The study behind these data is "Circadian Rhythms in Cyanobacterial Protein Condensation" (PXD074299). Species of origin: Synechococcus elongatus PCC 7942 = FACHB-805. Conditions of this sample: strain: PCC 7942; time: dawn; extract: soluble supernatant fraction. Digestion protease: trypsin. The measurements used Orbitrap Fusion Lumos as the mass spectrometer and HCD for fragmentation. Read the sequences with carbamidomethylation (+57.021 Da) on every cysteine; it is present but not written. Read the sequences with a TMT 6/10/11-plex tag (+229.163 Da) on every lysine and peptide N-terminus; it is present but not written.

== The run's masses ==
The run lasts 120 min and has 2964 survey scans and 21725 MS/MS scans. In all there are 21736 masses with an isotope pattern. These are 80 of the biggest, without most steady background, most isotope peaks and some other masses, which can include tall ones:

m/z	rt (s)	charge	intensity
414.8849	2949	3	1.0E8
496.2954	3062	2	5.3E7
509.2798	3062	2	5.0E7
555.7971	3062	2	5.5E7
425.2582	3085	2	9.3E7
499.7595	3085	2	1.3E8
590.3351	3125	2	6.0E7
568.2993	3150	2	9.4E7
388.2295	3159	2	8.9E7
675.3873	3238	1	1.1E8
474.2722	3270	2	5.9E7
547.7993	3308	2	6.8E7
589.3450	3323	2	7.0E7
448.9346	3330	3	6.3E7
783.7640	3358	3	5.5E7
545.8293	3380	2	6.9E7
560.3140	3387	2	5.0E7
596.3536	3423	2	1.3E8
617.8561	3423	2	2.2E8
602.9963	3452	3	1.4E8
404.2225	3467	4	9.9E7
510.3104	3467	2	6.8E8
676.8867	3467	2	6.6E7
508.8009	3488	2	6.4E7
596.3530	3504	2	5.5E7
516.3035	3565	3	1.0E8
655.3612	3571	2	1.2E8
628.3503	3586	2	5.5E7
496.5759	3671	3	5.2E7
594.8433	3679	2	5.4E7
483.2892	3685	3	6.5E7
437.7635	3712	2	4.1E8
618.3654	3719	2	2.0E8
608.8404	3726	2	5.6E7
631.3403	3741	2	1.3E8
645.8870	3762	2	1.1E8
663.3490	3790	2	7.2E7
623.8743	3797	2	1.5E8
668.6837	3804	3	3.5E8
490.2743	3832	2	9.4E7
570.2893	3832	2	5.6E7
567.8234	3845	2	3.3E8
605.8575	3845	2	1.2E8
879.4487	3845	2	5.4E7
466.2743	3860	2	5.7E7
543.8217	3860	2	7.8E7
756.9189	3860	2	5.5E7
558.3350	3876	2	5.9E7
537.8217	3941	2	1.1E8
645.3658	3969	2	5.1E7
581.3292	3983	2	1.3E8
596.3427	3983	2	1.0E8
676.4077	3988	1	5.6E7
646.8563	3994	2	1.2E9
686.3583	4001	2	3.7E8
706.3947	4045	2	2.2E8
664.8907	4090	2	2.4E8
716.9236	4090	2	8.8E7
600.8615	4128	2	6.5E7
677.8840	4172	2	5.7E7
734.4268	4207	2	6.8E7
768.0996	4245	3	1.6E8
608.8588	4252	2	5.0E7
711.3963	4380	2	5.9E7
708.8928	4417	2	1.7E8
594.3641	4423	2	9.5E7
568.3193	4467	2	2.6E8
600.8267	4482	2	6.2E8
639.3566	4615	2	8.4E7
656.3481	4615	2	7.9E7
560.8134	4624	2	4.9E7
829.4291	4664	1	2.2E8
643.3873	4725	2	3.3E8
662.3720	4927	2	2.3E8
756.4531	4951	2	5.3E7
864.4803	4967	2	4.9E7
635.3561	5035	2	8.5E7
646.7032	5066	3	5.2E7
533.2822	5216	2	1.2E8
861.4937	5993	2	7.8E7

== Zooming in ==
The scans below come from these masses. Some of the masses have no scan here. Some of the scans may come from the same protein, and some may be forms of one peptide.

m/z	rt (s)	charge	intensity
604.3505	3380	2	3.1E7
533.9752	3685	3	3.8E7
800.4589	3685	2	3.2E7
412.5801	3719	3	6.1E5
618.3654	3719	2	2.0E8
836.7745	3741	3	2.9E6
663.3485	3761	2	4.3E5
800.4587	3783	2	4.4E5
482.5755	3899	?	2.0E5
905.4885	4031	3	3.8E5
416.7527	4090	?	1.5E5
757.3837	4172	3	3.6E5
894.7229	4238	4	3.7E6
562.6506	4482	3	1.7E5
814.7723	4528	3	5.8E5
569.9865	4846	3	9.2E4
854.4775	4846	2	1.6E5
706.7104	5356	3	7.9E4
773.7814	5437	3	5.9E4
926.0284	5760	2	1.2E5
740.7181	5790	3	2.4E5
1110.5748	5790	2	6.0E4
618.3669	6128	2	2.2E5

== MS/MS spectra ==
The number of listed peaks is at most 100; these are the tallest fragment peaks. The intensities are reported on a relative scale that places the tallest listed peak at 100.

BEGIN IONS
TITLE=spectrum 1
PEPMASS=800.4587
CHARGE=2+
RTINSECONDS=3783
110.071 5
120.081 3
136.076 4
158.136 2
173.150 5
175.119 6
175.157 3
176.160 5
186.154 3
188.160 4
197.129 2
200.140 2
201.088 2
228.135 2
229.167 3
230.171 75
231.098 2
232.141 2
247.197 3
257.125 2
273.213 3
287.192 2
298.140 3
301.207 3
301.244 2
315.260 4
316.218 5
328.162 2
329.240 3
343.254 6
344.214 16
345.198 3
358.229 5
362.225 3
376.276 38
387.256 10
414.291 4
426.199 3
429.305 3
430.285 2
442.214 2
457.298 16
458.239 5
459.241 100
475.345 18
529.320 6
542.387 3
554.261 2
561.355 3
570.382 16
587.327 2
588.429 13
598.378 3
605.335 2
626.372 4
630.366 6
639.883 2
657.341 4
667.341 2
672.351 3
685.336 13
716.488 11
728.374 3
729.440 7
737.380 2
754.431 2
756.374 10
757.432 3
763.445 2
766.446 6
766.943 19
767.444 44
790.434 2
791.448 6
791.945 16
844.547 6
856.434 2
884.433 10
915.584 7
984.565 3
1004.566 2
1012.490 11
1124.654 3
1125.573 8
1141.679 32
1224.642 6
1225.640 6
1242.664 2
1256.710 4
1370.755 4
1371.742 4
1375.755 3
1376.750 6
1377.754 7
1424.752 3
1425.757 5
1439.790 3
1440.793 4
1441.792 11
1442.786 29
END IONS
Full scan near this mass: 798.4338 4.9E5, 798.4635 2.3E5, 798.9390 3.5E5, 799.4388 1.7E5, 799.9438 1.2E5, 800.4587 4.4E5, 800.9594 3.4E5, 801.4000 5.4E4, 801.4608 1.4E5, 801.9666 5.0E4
Peptide call: NDPEAQQLVK (prob. 0.99)
Fragment ions:
201.088	int. EA
230.171	intact tag
257.125	int. QQ
298.140	int. PEA
316.218	a1
328.162	int. AQQ
344.214	b1
376.276	y1
426.199	int. PEAQ
442.214	b2-NH3
459.241	b2
475.345	y2
554.261	int. PEAQQ
588.429	y3
657.341	a4
667.341	int. PEAQQL
685.336	b4
716.488	y4
728.374	a5
756.374	b5
791.448	precursor-H2O++
791.945	precursor-NH3++
844.547	y5
856.434	a6
884.433	b6
915.584	y6
1012.490	b7
1124.654	y8-NH3
1125.573	b8
1141.679	y8
1224.642	b9
1225.640	b9 M+1
1256.710	y9

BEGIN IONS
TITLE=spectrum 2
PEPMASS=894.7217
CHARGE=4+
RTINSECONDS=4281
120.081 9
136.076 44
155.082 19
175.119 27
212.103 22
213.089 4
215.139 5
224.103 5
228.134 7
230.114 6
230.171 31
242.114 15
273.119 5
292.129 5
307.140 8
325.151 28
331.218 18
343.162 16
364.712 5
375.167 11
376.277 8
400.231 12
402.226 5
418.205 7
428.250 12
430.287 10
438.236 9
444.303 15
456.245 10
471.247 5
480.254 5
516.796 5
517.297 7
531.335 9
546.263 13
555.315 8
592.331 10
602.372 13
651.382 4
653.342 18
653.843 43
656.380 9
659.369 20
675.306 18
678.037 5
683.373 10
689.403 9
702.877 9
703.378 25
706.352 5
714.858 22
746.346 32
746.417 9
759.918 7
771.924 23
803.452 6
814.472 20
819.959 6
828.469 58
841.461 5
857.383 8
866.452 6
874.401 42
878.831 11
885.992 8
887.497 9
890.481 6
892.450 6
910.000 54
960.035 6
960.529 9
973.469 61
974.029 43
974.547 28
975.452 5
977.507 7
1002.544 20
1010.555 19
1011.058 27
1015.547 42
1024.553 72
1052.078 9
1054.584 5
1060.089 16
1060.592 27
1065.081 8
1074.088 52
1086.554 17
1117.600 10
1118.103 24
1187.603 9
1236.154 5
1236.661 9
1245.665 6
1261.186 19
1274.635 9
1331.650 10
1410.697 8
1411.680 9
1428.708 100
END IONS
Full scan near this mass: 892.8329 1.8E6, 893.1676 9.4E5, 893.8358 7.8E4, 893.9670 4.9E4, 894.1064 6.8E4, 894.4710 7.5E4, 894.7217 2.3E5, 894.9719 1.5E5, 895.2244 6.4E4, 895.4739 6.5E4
Peptide call: TVTASGGSSLARPQLYQTVPGSTIVQAEQQDR isolated at M+1 (prob. 0.90)
Fragment ions:
136.076	Y immonium
155.082	int. PG
175.119	y1
212.103	int. QT-H2O
215.139	int. TI
224.103	int. PGS-H2O
228.134	int. VQ
230.114	int. QT
230.171	intact tag
242.114	int. PGS
273.119	y2-NH3
292.129	int. YQ
331.218	b1
343.162	int. PGST
418.205	y3
430.287	b2
456.245	int. PGSTI
531.335	b3
546.263	y4
555.315	int. PGSTIV
602.372	b4
659.369	b12++
675.306	y5
689.403	b5
714.858	y13++
746.346	y6
771.924	b14++
803.452	b7
819.959	b15-NH3++
828.469	b15++
857.383	y7-NH3
874.401	y7
890.481	b8
910.000	b16++
973.469	y8
974.029	b17++
977.507	b9
1024.553	b18++
1065.081	b19-H2O++
1074.088	b19++
1086.554	y9
1187.603	y10
1236.154	b23-H2O++
1236.661	b23-NH3++
1274.635	y11
1331.650	y12
1410.697	y13-H2O
1411.680	y13-NH3
1428.708	y13

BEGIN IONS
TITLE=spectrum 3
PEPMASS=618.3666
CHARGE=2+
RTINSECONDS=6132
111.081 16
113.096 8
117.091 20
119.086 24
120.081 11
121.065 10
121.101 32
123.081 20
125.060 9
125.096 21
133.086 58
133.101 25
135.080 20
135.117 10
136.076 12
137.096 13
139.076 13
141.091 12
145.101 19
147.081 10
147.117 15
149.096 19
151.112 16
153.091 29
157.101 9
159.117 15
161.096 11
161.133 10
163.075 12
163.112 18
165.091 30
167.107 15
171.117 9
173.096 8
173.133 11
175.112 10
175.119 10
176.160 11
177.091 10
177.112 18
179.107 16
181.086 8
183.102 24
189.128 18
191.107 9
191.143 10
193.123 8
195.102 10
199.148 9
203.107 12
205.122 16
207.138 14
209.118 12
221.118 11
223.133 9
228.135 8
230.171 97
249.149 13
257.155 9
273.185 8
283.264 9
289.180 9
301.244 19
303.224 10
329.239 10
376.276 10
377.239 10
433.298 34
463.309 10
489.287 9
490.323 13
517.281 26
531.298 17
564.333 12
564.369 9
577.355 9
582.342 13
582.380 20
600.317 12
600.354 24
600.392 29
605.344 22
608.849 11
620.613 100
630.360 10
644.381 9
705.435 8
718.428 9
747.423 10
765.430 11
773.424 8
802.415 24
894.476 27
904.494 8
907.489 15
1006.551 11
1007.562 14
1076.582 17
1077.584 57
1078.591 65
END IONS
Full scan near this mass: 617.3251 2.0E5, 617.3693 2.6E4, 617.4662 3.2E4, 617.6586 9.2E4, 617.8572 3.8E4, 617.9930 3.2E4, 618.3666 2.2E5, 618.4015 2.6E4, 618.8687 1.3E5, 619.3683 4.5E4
Peptide call: VSDLESK (prob. 0.90)
Fragment ions:
230.171	intact tag
301.244	a1
329.239	b1
376.276	y1
463.309	y2
531.298	b3
644.381	b4
705.435	y4
773.424	b5
907.489	y6

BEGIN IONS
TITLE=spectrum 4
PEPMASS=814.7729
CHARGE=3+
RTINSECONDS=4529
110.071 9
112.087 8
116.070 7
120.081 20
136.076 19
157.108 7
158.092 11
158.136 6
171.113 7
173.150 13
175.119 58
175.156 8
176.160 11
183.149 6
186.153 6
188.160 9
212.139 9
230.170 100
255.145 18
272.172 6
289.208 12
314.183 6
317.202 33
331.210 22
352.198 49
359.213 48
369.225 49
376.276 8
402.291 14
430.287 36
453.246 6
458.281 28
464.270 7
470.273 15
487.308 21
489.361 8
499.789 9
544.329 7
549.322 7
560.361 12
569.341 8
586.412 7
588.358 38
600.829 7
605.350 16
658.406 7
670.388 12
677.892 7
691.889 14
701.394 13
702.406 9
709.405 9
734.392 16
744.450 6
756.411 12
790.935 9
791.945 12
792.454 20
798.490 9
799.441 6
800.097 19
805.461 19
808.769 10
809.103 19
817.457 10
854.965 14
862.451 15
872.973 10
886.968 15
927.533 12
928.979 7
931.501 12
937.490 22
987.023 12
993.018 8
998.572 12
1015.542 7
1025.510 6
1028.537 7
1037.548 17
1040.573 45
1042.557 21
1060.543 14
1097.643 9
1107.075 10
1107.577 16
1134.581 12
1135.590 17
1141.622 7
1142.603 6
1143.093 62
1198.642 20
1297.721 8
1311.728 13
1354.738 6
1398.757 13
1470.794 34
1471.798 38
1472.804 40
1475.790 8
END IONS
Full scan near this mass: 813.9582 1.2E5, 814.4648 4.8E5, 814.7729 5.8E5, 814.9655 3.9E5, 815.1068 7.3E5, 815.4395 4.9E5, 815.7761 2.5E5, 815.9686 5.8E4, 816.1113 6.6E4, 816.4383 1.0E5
Peptide call: EVFEQYKENFTVTPPR (prob. 0.99)
Fragment ions:
112.087	R-NH3 immonium
120.081	F immonium
136.076	Y immonium
157.108	y1-H2O
158.092	y1-NH3
175.119	y1
230.170	intact tag
255.145	y2-NH3
272.172	y2
352.198	y3-NH3
359.213	b1
369.225	y3
430.287	a2
453.246	y4-NH3
458.281	b2
470.273	y4
569.341	y5
605.350	b3
670.388	y6
691.889	b7++
709.405	y10++
734.392	b4
756.411	b8++
790.935	y11++
799.441	y7-H2O
808.769	precursor-H2O+++
809.103	precursor-NH3+++
817.457	y7
854.965	y12++
862.451	b5
886.968	b10++
928.979	b11-NH3++
931.501	y8
937.490	b11++
987.023	b12++
993.018	y14++
1025.510	b6
1028.537	b13-H2O++
1037.548	b13++
1042.557	y15++
1060.543	y9
Probable co-eluting peptide: SLGTPIEAVAEGVR/2 at m/z 814.46, with y3 331.210, b3 487.308, b4 588.358, y7 701.394, b6 798.490, b7 927.533, b8 998.572, y10 1040.573, b9 1097.643, y11 1141.622, y12 1198.642, b11 1297.721, y13 1311.728, b12 1354.738

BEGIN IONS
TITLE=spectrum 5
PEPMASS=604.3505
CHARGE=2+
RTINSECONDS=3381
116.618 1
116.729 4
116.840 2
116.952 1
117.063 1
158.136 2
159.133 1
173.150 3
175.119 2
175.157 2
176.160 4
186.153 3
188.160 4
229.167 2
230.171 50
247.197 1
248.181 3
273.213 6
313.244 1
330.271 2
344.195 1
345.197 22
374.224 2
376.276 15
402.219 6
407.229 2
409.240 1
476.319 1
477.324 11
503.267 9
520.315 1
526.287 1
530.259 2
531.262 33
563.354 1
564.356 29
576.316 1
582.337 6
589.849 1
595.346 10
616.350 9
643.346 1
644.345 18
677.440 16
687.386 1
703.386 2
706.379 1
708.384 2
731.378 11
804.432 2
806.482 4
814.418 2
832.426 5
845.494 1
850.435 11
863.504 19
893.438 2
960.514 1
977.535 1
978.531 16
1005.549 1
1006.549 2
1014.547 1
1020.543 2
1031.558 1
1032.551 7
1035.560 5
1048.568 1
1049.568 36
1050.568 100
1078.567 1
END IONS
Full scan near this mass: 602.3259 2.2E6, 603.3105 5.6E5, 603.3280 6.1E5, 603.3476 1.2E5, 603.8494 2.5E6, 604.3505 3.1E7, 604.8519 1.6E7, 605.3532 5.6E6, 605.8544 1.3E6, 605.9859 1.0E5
Peptide call: N(+0.98)GEISTK (prob. 0.99)
Fragment ions:
230.171	intact tag
345.197	b1
374.224	a2
376.276	y1
402.219	b2
477.324	y2
503.267	a3
531.262	b3
564.356	y3
595.346	precursor-H2O++
616.350	a4
644.345	b4
677.440	y4
703.386	a5
731.378	b5
804.432	a6
806.482	y5
814.418	b6-H2O
832.426	b6
845.494	y6-H2O
863.504	y6

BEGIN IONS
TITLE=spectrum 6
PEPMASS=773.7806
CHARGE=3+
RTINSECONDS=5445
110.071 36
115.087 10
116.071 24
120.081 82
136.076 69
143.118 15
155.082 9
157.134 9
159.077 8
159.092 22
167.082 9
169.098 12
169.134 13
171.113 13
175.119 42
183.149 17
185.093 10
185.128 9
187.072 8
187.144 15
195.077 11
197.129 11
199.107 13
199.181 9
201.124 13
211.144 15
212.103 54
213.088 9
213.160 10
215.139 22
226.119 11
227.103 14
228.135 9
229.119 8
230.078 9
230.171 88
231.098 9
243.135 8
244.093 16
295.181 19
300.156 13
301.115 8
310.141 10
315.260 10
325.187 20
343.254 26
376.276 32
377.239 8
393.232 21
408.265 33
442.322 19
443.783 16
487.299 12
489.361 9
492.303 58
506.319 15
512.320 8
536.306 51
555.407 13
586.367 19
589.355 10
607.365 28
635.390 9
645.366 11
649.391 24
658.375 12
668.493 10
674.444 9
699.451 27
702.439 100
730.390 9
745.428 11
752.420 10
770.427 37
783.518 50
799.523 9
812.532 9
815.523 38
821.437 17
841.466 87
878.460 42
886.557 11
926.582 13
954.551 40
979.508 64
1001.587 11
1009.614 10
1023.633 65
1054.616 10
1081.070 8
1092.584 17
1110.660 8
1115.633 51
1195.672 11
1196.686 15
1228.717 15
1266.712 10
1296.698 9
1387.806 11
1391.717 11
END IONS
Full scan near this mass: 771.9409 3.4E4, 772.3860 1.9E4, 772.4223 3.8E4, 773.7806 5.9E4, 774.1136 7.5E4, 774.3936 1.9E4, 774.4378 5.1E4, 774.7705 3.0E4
Peptide call: YITYAIVAGDPNILVVNVR (prob. 0.99)
Fragment ions:
136.076	Y immonium
175.119	y1
228.135	int. VAG
230.171	intact tag
244.093	int. AGD
325.187	int. PNI
393.232	b1
487.299	y4
506.319	b2
512.320	y9++
586.367	y5
589.355	b3-H2O
607.365	b3
699.451	y6
752.420	b4-H2O
770.427	b4
812.532	y7
841.466	b5
926.582	y8
954.551	b6
1023.633	y9
1195.672	y11
1196.686	y11 M+1
1266.712	y12
1296.698	b10

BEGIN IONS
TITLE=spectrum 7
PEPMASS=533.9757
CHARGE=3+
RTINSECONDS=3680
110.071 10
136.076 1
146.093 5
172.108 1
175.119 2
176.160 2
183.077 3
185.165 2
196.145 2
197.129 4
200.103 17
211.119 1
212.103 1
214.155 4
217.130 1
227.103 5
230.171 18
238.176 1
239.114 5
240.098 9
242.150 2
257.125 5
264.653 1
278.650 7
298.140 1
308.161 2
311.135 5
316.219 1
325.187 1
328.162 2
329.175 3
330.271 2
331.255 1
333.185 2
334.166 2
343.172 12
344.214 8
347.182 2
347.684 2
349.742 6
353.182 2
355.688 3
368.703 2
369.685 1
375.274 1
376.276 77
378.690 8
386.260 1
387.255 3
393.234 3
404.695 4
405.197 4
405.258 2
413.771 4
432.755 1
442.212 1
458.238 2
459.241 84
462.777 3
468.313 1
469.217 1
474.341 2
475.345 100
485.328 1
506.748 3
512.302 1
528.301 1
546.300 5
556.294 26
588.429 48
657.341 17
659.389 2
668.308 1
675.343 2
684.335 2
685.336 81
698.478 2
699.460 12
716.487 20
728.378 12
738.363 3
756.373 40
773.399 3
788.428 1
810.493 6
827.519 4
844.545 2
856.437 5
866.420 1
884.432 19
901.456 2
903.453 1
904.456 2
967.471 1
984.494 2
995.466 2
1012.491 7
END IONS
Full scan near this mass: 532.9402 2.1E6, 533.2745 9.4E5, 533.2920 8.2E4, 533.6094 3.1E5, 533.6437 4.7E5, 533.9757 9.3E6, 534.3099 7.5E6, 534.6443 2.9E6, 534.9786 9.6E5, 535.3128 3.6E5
The same neutral mass as scan 1, in a different charge state, but 2 min earlier. Recurring here: scan 1's b5, b6, b7, y1, y2, y3, y4 and y5.
Peptide call: NDPEAQQLVK (prob. 0.99)
Fragment ions:
172.108	int. AQ-CO
200.103	int. AQ
214.155	int. QL-CO
227.103	int. PE
230.171	intact tag
238.176	y2++
242.150	int. QL
257.125	int. QQ
298.140	int. PEA
316.219	a1
328.162	int. AQQ
344.214	b1
376.276	y1
442.212	b2-NH3
459.241	b2
475.345	y2
528.301	precursor-NH3+++
556.294	b3
588.429	y3
657.341	a4
668.308	b4-NH3
685.336	b4
698.478	y4-H2O
699.460	y4-NH3
716.487	y4
728.378	a5
738.363	b5-H2O
756.373	b5
827.519	y5-NH3
844.545	y5
856.437	a6
866.420	b6-H2O
884.432	b6
984.494	a7
995.466	b7-NH3
1012.491	b7
Probable co-eluting peptide: YYHDEIGLNSR/3 at m/z 532.61, with y1 175.119, y5 546.300, y6 659.389, y7 788.428, y8 903.453

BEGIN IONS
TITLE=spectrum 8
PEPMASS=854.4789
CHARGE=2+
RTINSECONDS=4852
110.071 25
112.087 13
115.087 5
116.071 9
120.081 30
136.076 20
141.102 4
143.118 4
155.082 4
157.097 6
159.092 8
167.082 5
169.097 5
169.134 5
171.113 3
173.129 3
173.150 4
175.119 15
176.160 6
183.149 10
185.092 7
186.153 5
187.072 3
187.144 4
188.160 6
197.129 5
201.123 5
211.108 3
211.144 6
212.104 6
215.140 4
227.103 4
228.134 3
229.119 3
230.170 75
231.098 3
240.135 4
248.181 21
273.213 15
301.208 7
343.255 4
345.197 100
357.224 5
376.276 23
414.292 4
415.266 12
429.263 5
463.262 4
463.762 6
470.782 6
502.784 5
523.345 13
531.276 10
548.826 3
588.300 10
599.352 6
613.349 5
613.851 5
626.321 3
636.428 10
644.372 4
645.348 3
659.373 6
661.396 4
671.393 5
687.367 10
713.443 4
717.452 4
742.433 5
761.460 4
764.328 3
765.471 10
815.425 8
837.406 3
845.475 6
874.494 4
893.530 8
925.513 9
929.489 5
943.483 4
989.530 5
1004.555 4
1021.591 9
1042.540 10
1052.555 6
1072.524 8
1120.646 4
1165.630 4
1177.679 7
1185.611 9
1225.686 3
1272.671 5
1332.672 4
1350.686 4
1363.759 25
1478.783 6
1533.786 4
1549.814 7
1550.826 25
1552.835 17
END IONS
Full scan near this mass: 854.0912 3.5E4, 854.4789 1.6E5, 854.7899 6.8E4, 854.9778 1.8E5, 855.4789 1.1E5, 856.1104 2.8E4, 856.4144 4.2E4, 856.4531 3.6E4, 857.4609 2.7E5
Peptide call: N(+0.98)WGVQQELFK (prob. 0.99)
Fragment ions:
120.081	F immonium
159.092	W immonium
230.170	intact tag
345.197	b1
376.276	y1
502.784	y6-NH3++
523.345	y2
531.276	b2
588.300	b3
636.428	y3
659.373	a4
687.367	b4
765.471	y4
815.425	b5
845.475	precursor-H2O++
893.530	y5
943.483	b6
1004.555	y6-NH3
1021.591	y6
1072.524	b7
1177.679	y8
1185.611	b8
1332.672	b9
1363.759	y9

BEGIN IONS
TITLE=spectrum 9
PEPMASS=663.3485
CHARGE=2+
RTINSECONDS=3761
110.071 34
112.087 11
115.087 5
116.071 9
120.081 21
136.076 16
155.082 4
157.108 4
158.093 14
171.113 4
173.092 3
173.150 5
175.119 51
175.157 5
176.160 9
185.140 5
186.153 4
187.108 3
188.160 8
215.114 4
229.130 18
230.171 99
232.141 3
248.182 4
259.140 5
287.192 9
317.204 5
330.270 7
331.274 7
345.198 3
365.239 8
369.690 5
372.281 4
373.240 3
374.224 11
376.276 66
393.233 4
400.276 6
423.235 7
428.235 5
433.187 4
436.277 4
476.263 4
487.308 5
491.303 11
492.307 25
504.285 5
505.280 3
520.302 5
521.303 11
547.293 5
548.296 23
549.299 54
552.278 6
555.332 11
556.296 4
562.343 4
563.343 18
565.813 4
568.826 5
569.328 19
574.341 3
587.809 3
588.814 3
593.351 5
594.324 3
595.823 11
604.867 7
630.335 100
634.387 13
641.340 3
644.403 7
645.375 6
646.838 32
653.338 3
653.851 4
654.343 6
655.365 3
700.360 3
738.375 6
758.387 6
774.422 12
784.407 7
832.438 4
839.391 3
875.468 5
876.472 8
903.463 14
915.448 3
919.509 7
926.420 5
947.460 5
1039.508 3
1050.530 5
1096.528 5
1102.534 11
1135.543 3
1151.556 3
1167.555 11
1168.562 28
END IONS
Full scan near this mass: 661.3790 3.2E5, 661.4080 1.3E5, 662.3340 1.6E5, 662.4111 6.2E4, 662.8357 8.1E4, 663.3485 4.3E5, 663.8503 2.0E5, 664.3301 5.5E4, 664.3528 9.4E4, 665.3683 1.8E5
Peptide call: GISSAEEFTR (prob. 0.99)
Fragment ions:
112.087	R-NH3 immonium
120.081	F immonium
157.108	y1-H2O
158.093	y1-NH3
175.119	y1
230.171	intact tag
259.140	y2-NH3
287.192	b1
372.281	a2
400.276	b2
423.235	y3
487.308	b3
552.278	y4
574.341	b4
645.375	b5
654.343	precursor-H2O++
774.422	b6
839.391	y7
875.468	a7
903.463	b7
926.420	y8
1039.508	y9
1050.530	b8

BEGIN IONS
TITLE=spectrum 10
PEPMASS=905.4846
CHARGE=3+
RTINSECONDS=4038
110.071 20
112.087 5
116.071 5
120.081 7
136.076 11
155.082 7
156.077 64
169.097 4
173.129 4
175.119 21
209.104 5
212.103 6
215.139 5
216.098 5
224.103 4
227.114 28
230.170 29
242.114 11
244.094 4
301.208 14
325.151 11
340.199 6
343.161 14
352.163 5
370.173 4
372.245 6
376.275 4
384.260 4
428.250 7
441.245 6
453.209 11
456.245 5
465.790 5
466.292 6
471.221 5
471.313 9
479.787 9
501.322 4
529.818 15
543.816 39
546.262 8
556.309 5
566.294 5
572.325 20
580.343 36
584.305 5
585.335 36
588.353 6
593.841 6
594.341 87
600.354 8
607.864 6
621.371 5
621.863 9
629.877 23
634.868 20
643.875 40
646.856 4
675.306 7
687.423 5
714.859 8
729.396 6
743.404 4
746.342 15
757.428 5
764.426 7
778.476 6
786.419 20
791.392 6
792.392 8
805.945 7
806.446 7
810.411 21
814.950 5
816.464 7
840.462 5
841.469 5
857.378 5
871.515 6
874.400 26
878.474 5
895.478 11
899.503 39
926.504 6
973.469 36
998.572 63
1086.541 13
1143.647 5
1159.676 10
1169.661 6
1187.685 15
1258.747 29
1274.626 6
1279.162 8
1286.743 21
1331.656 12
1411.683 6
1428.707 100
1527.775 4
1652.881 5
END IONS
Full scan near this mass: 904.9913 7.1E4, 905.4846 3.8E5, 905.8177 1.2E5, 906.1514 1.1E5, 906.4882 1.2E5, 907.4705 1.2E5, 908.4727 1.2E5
Peptide call: ARPQLYQTVPGSTIVQAEQQDR (prob. 0.99)
Fragment ions:
112.087	R-NH3 immonium
136.076	Y immonium
155.082	int. PG
175.119	y1
215.139	int. TI
216.098	int. QD-CO
224.103	int. PGS-H2O
230.170	intact tag
242.114	int. PGS
244.094	int. QD
301.208	b1
343.161	int. PGST
456.245	int. PGSTI
479.787	b6++
543.816	b7++
546.262	y4
585.335	b8-H2O++
594.341	b8++
634.868	b9-H2O++
643.875	b9++
675.306	y5
714.859	y13++
746.342	y6
764.426	b12++
778.476	b5-NH3
805.945	b13-H2O++
806.446	b13-H2O++ M+1
814.950	b13++
857.378	y7-NH3
874.400	y7
973.469	y8
1169.661	b8-H2O
1258.747	a9
1274.626	y11
1286.743	b9
1331.656	y12
1411.683	y13-NH3
1428.707	y13
1527.775	y14

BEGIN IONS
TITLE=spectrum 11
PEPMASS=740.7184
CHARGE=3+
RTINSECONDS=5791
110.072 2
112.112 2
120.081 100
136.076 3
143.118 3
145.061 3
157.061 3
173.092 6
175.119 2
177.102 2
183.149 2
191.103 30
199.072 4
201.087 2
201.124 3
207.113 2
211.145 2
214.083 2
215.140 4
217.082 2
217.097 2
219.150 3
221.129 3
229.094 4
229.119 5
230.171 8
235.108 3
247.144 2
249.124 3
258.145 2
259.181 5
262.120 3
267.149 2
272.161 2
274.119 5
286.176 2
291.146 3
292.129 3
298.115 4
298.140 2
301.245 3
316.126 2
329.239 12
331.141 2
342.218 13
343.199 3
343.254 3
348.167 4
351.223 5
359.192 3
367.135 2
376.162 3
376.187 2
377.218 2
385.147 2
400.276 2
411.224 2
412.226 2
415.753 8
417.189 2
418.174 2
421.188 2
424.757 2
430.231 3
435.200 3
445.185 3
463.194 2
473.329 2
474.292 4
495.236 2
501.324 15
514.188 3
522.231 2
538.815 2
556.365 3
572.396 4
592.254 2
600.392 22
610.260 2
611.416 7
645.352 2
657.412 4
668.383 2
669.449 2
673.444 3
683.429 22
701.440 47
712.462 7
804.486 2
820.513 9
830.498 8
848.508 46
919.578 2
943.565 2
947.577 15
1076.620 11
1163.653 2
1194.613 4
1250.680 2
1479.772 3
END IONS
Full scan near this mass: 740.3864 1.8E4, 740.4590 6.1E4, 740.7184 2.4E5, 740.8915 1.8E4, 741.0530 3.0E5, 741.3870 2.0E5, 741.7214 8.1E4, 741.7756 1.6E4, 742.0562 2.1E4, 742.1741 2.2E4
Peptide call: LGTVTFVESSGGGGFFSGLTA (prob. 0.99)
Fragment ions:
120.081	F immonium
145.061	int. SG
173.092	y2-H2O
191.103	y2
199.072	int. ES-H2O
201.124	int. TV
207.113	int. FS-CO
215.140	int. LT
217.082	int. ES
217.097	int. FS-H2O
219.150	int. FV-CO
221.129	int. TF-CO
229.094	int. GGGG
229.119	int. VE
230.171	intact tag
235.108	int. FS
247.144	int. FV
249.124	int. TF
258.145	int. GTV
262.120	int. GGF
272.161	int. GLT
274.119	int. FSG-H2O
286.176	y3-H2O
292.129	int. FSG
343.199	y4-H2O
343.254	b1
359.192	int. GTVT
376.187	int. FVE
400.276	b2
430.231	y5-H2O
473.329	a3
501.324	b3
572.396	a4
600.392	b4
673.444	a5
683.429	b5-H2O
701.440	b5
820.513	a6
830.498	b6-H2O
848.508	b6
919.578	a7
947.577	b7
1076.620	b8
1163.653	b9
1250.680	b10

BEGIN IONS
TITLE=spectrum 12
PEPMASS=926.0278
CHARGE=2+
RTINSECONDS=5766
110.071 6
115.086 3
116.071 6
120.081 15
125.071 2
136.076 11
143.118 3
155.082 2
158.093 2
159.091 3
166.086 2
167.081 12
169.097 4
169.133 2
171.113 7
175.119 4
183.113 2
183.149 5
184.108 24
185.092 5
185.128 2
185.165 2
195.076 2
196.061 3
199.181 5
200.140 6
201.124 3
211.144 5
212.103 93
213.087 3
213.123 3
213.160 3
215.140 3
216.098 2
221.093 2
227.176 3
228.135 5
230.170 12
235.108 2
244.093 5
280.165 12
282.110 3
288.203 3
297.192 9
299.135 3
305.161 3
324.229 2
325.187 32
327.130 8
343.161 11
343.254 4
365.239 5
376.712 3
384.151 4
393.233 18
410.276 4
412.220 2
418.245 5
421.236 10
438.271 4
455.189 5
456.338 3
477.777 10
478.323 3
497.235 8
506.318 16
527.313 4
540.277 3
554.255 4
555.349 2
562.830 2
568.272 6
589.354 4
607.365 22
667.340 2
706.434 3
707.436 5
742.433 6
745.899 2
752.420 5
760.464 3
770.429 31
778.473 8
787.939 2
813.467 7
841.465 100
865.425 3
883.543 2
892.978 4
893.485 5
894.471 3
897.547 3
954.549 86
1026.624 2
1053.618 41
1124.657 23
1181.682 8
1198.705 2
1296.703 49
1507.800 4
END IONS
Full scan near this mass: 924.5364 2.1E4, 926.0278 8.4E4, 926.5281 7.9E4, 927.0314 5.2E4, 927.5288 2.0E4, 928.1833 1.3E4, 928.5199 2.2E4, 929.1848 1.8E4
Compared with scan 6, the neutral mass is about 468.28 Da lighter. The peaks in common include that scan's b1, b2, b3, b4, b5, b6 and b10. Moved by the same mass: that scan's y9 to 555.349 (y5 here).
Peptide call: YITYAIVAGDPNILV (prob. 0.99)
Fragment ions:
136.076	Y immonium
143.118	int. VA-CO
171.113	int. VA
184.108	int. PN-CO
185.092	int. DP-CO
185.128	int. AI
199.181	int. IL-CO
200.140	int. NI-CO
212.103	int. PN
213.087	int. DP
213.160	y2-H2O
215.140	int. IT
227.176	int. IL
228.135	int. NI
230.170	intact tag
235.108	int. YA
244.093	int. AGD
325.187	int. PNI
327.130	int. DPN
343.161	int. VAGD
365.239	a1
384.151	int. GDPN
393.233	b1
438.271	int. PNIL
478.323	a2
506.318	b2
555.349	y5
589.354	b3-H2O
607.365	b3
742.433	a4
752.420	b4-H2O
770.429	b4
813.467	a5
841.465	b5
954.549	b6
1053.618	b7
1124.657	b8
1181.682	b9
1296.703	b10
1507.800	b12

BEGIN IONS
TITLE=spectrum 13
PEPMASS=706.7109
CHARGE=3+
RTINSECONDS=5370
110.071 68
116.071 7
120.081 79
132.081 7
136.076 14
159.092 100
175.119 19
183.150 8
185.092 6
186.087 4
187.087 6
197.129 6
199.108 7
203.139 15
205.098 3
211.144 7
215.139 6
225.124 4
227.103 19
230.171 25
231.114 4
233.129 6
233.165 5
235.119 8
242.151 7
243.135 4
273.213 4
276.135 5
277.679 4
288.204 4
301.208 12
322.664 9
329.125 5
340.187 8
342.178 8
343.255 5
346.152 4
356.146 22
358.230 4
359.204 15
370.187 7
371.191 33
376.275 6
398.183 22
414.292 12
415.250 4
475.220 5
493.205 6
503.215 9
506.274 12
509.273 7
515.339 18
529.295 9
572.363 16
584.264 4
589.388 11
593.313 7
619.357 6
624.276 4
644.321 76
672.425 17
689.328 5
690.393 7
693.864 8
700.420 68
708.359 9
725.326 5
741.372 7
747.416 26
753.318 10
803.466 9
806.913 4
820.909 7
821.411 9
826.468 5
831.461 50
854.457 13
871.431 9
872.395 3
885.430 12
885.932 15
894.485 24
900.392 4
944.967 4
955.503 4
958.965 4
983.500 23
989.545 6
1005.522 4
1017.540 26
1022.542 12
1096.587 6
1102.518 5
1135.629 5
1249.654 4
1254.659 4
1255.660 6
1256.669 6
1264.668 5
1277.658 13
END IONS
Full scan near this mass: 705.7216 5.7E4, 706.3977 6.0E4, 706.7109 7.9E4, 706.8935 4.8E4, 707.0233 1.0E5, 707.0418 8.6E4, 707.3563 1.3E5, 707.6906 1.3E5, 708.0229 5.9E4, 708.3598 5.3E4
Peptide call: GAGNDPLEIQFGAIFPSR (prob. 0.99)
Fragment ions:
120.081	F immonium
175.119	y1
230.171	intact tag
242.151	int. GAI
276.135	int. FGA
340.187	int. PLE
342.178	y3-NH3
358.230	b2
359.204	y3
371.191	int. EIQ
415.250	b3
506.274	y4
529.295	b4
619.357	y5
644.321	b5
690.393	y6
741.372	b6
747.416	y7
826.468	a7
854.457	b7
894.485	y8
955.503	a8
983.500	b8
1005.522	y9-NH3
1022.542	y9
1096.587	b9
1135.629	y10
1264.668	y11

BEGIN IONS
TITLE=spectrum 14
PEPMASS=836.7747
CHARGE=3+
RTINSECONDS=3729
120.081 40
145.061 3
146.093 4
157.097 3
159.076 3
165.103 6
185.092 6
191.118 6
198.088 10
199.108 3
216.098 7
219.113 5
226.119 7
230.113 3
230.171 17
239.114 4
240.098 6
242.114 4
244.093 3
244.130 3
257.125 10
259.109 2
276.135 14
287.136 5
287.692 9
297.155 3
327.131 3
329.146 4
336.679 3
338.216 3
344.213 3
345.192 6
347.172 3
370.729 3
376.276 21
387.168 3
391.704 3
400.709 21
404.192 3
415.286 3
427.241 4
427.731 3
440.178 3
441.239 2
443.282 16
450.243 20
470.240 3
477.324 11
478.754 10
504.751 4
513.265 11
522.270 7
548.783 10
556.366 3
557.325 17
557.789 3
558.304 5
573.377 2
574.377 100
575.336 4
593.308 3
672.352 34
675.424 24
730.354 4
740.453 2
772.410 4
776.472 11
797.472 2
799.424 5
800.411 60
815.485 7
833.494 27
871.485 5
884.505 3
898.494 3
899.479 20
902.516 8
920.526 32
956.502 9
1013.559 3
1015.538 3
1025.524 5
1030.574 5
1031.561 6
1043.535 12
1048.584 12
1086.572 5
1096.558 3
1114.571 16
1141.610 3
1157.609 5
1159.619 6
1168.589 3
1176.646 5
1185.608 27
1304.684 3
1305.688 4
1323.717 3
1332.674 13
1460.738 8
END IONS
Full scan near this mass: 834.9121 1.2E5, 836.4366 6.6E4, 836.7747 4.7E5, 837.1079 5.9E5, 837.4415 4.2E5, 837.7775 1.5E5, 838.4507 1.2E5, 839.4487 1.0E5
Peptide call: GGVNN(+0.98)QVGSAAFQQSGTTPTK (prob. 0.70); or GGVN(+0.98)NQVGSAAFQQSGTTPTK (prob. 0.30)
Positional isomers that this scan does not fully resolve.
Fragment ions, taking the likeliest candidate:
120.081	F immonium
145.061	int. GS
157.097	int. GV
159.076	int. SA
191.118	int. AF-CO
198.088	int. QS-H2O
199.108	int. TP
216.098	int. QS
219.113	int. AF
226.119	int. VGS-H2O
230.113	int. SAA
230.171	intact tag
244.093	int. N(+0.98)Q
244.130	int. VGS
257.125	int. QQ
276.135	int. FQ
287.136	int. GSAA
287.692	y3++
329.146	int. VNN(+0.98)
338.216	y4++
344.213	b2
347.172	int. AFQ
376.276	y1
404.192	int. FQQ
415.286	a3
443.282	b3
477.324	y2
556.366	y3-H2O
557.325	b4
574.377	y3
672.352	b5
675.424	y4
772.410	a6
776.472	y5
800.411	b6
815.485	y6-H2O
833.494	y6
871.485	a7
899.479	b7
902.516	y7-H2O
920.526	y7
956.502	b8
1015.538	a9
1025.524	b9-H2O
1030.574	y8-H2O
1031.561	y8-NH3
1043.535	b9
1048.584	y8
1086.572	a10
1096.558	b10-H2O
1114.571	b10
1157.609	a11
1159.619	y9-NH3
1168.589	b11-NH3
1176.646	y9
1185.608	b11
1304.684	a12
1305.688	a12 M+1
1323.717	y10
1332.674	b12
1460.738	b13

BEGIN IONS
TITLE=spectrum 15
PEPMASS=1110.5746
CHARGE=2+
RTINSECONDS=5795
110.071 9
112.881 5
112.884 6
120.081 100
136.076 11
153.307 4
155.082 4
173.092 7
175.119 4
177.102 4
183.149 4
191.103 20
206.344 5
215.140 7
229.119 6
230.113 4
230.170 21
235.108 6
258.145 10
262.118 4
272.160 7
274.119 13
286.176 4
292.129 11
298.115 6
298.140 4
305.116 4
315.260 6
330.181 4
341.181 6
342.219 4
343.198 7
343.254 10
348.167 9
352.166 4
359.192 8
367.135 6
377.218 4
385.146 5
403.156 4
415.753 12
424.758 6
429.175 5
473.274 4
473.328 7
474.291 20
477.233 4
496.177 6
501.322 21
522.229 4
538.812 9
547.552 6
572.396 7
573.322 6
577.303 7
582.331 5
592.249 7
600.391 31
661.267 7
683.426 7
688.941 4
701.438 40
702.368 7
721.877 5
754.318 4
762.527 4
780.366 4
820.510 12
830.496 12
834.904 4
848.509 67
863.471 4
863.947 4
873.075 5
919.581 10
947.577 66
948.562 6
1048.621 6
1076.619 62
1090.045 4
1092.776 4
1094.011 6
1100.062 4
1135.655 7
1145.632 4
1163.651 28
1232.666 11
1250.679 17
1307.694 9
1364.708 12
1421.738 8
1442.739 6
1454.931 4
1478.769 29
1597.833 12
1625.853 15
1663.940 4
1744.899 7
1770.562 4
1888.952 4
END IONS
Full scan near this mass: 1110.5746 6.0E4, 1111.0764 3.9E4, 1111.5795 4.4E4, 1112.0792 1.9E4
Same neutral mass as scan 11, in a different charge state and at about the same time. Recurring here: that scan's b4, b5, b6, b7, b8, b9, b10 and y2.
Peptide call: LGTVTFVESSGGGGFFSGLTA (prob. 0.99)
Fragment ions:
120.081	F immonium
173.092	y2-H2O
191.103	y2
215.140	int. LT
229.119	int. VE
230.170	intact tag
235.108	int. FS
258.145	int. GTV
262.118	int. GGF
272.160	int. GLT
274.119	int. FSG-H2O
286.176	y3-H2O
292.129	int. FSG
315.260	a1
343.198	y4-H2O
343.254	b1
352.166	int. GFF
359.192	int. GTVT
473.328	a3
477.233	int. TFVE
501.322	b3
572.396	a4
577.303	y6-H2O
600.391	b4
683.426	b5-H2O
701.438	b5
820.510	a6
830.496	b6-H2O
848.509	b6
919.581	a7
947.577	b7
1048.621	a8
1076.619	b8
1135.655	a9
1145.632	b9-H2O
1163.651	b9
1232.666	b10-H2O
1250.679	b10
1307.694	b11
1364.708	b12
1421.738	b13
1478.769	b14
1597.833	a15
1625.853	b15

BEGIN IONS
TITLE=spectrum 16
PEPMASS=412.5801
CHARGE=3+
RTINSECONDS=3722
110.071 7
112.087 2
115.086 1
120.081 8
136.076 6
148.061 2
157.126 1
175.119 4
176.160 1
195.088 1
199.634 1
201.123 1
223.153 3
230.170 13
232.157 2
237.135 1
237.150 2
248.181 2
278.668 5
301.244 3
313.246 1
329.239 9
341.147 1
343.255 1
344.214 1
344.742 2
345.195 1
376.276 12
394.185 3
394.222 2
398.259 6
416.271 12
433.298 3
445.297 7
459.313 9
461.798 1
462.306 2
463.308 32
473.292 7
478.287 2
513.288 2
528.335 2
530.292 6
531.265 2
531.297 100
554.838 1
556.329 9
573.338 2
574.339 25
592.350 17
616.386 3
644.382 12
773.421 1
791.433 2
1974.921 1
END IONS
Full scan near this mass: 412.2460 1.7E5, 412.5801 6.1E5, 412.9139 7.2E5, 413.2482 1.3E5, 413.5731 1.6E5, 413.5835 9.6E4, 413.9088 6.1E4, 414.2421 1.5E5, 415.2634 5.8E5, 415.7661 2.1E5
The same neutral mass as scan 3, in a different charge state, but 40 min earlier. Shared peaks include scan 3's b1, b3, b4, b5, y1 and y2.
Peptide call: VSDLESK (prob. 0.99)
Fragment ions:
223.153	y2-H2O++
230.170	intact tag
232.157	y2++
301.244	a1
329.239	b1
344.214	y4-H2O++
376.276	y1
398.259	b2-H2O
416.271	b2
445.297	y2-H2O
463.308	y2
513.288	b3-H2O
531.297	b3
574.339	y3-H2O
592.350	y3
616.386	a4
644.382	b4
773.421	b5

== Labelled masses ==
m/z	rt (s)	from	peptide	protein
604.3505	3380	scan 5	N(+0.98)GEISTK	apcE
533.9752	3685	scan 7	NDPEAQQLVK	apcE
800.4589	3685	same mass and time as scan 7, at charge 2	NDPEAQQLVK	apcE
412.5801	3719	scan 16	VSDLESK	apcE
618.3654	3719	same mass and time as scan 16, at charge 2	VSDLESK	apcE
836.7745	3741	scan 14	GGVNN(+0.98)QVGSAAFQQSGTTPTK (site uncertain)	apcE
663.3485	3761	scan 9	GISSAEEFTR	apcE
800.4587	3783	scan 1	NDPEAQQLVK	apcE
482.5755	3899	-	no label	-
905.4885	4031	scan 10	ARPQLYQTVPGSTIVQAEQQDR	apcE
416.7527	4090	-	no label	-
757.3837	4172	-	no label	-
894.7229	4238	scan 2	TVTASGGSSLARPQLYQTVPGSTIVQAEQQDR isolated at M+1	apcE
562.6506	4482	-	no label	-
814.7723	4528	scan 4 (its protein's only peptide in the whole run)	EVFEQYKENFTVTPPR	psbU (rests on one peptide)
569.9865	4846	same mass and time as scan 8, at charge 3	N(+0.98)WGVQQELFK	apcE
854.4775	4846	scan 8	N(+0.98)WGVQQELFK	apcE
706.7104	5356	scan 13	GAGNDPLEIQFGAIFPSR	apcE
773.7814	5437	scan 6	YITYAIVAGDPNILVVNVR	apcE
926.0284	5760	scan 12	YITYAIVAGDPNILV	apcE
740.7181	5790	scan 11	LGTVTFVESSGGGGFFSGLTA	apcE
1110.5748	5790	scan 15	LGTVTFVESSGGGGFFSGLTA	apcE
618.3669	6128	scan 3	VSDLESK	apcE

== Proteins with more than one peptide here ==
- Scans 1, 2, 3, 5, 6, 7, 8, 9, 10, 11, 12, 13, 14, 15 and 16: 12 peptides of Phycobiliprotein ApcE (apcE, P28035). These scans cover residues 2-33, 108-128, 168-186, 218-227, 308-314, 317-323, 360-369, 416-425, 454-471 and 494-514 of its 705 residues.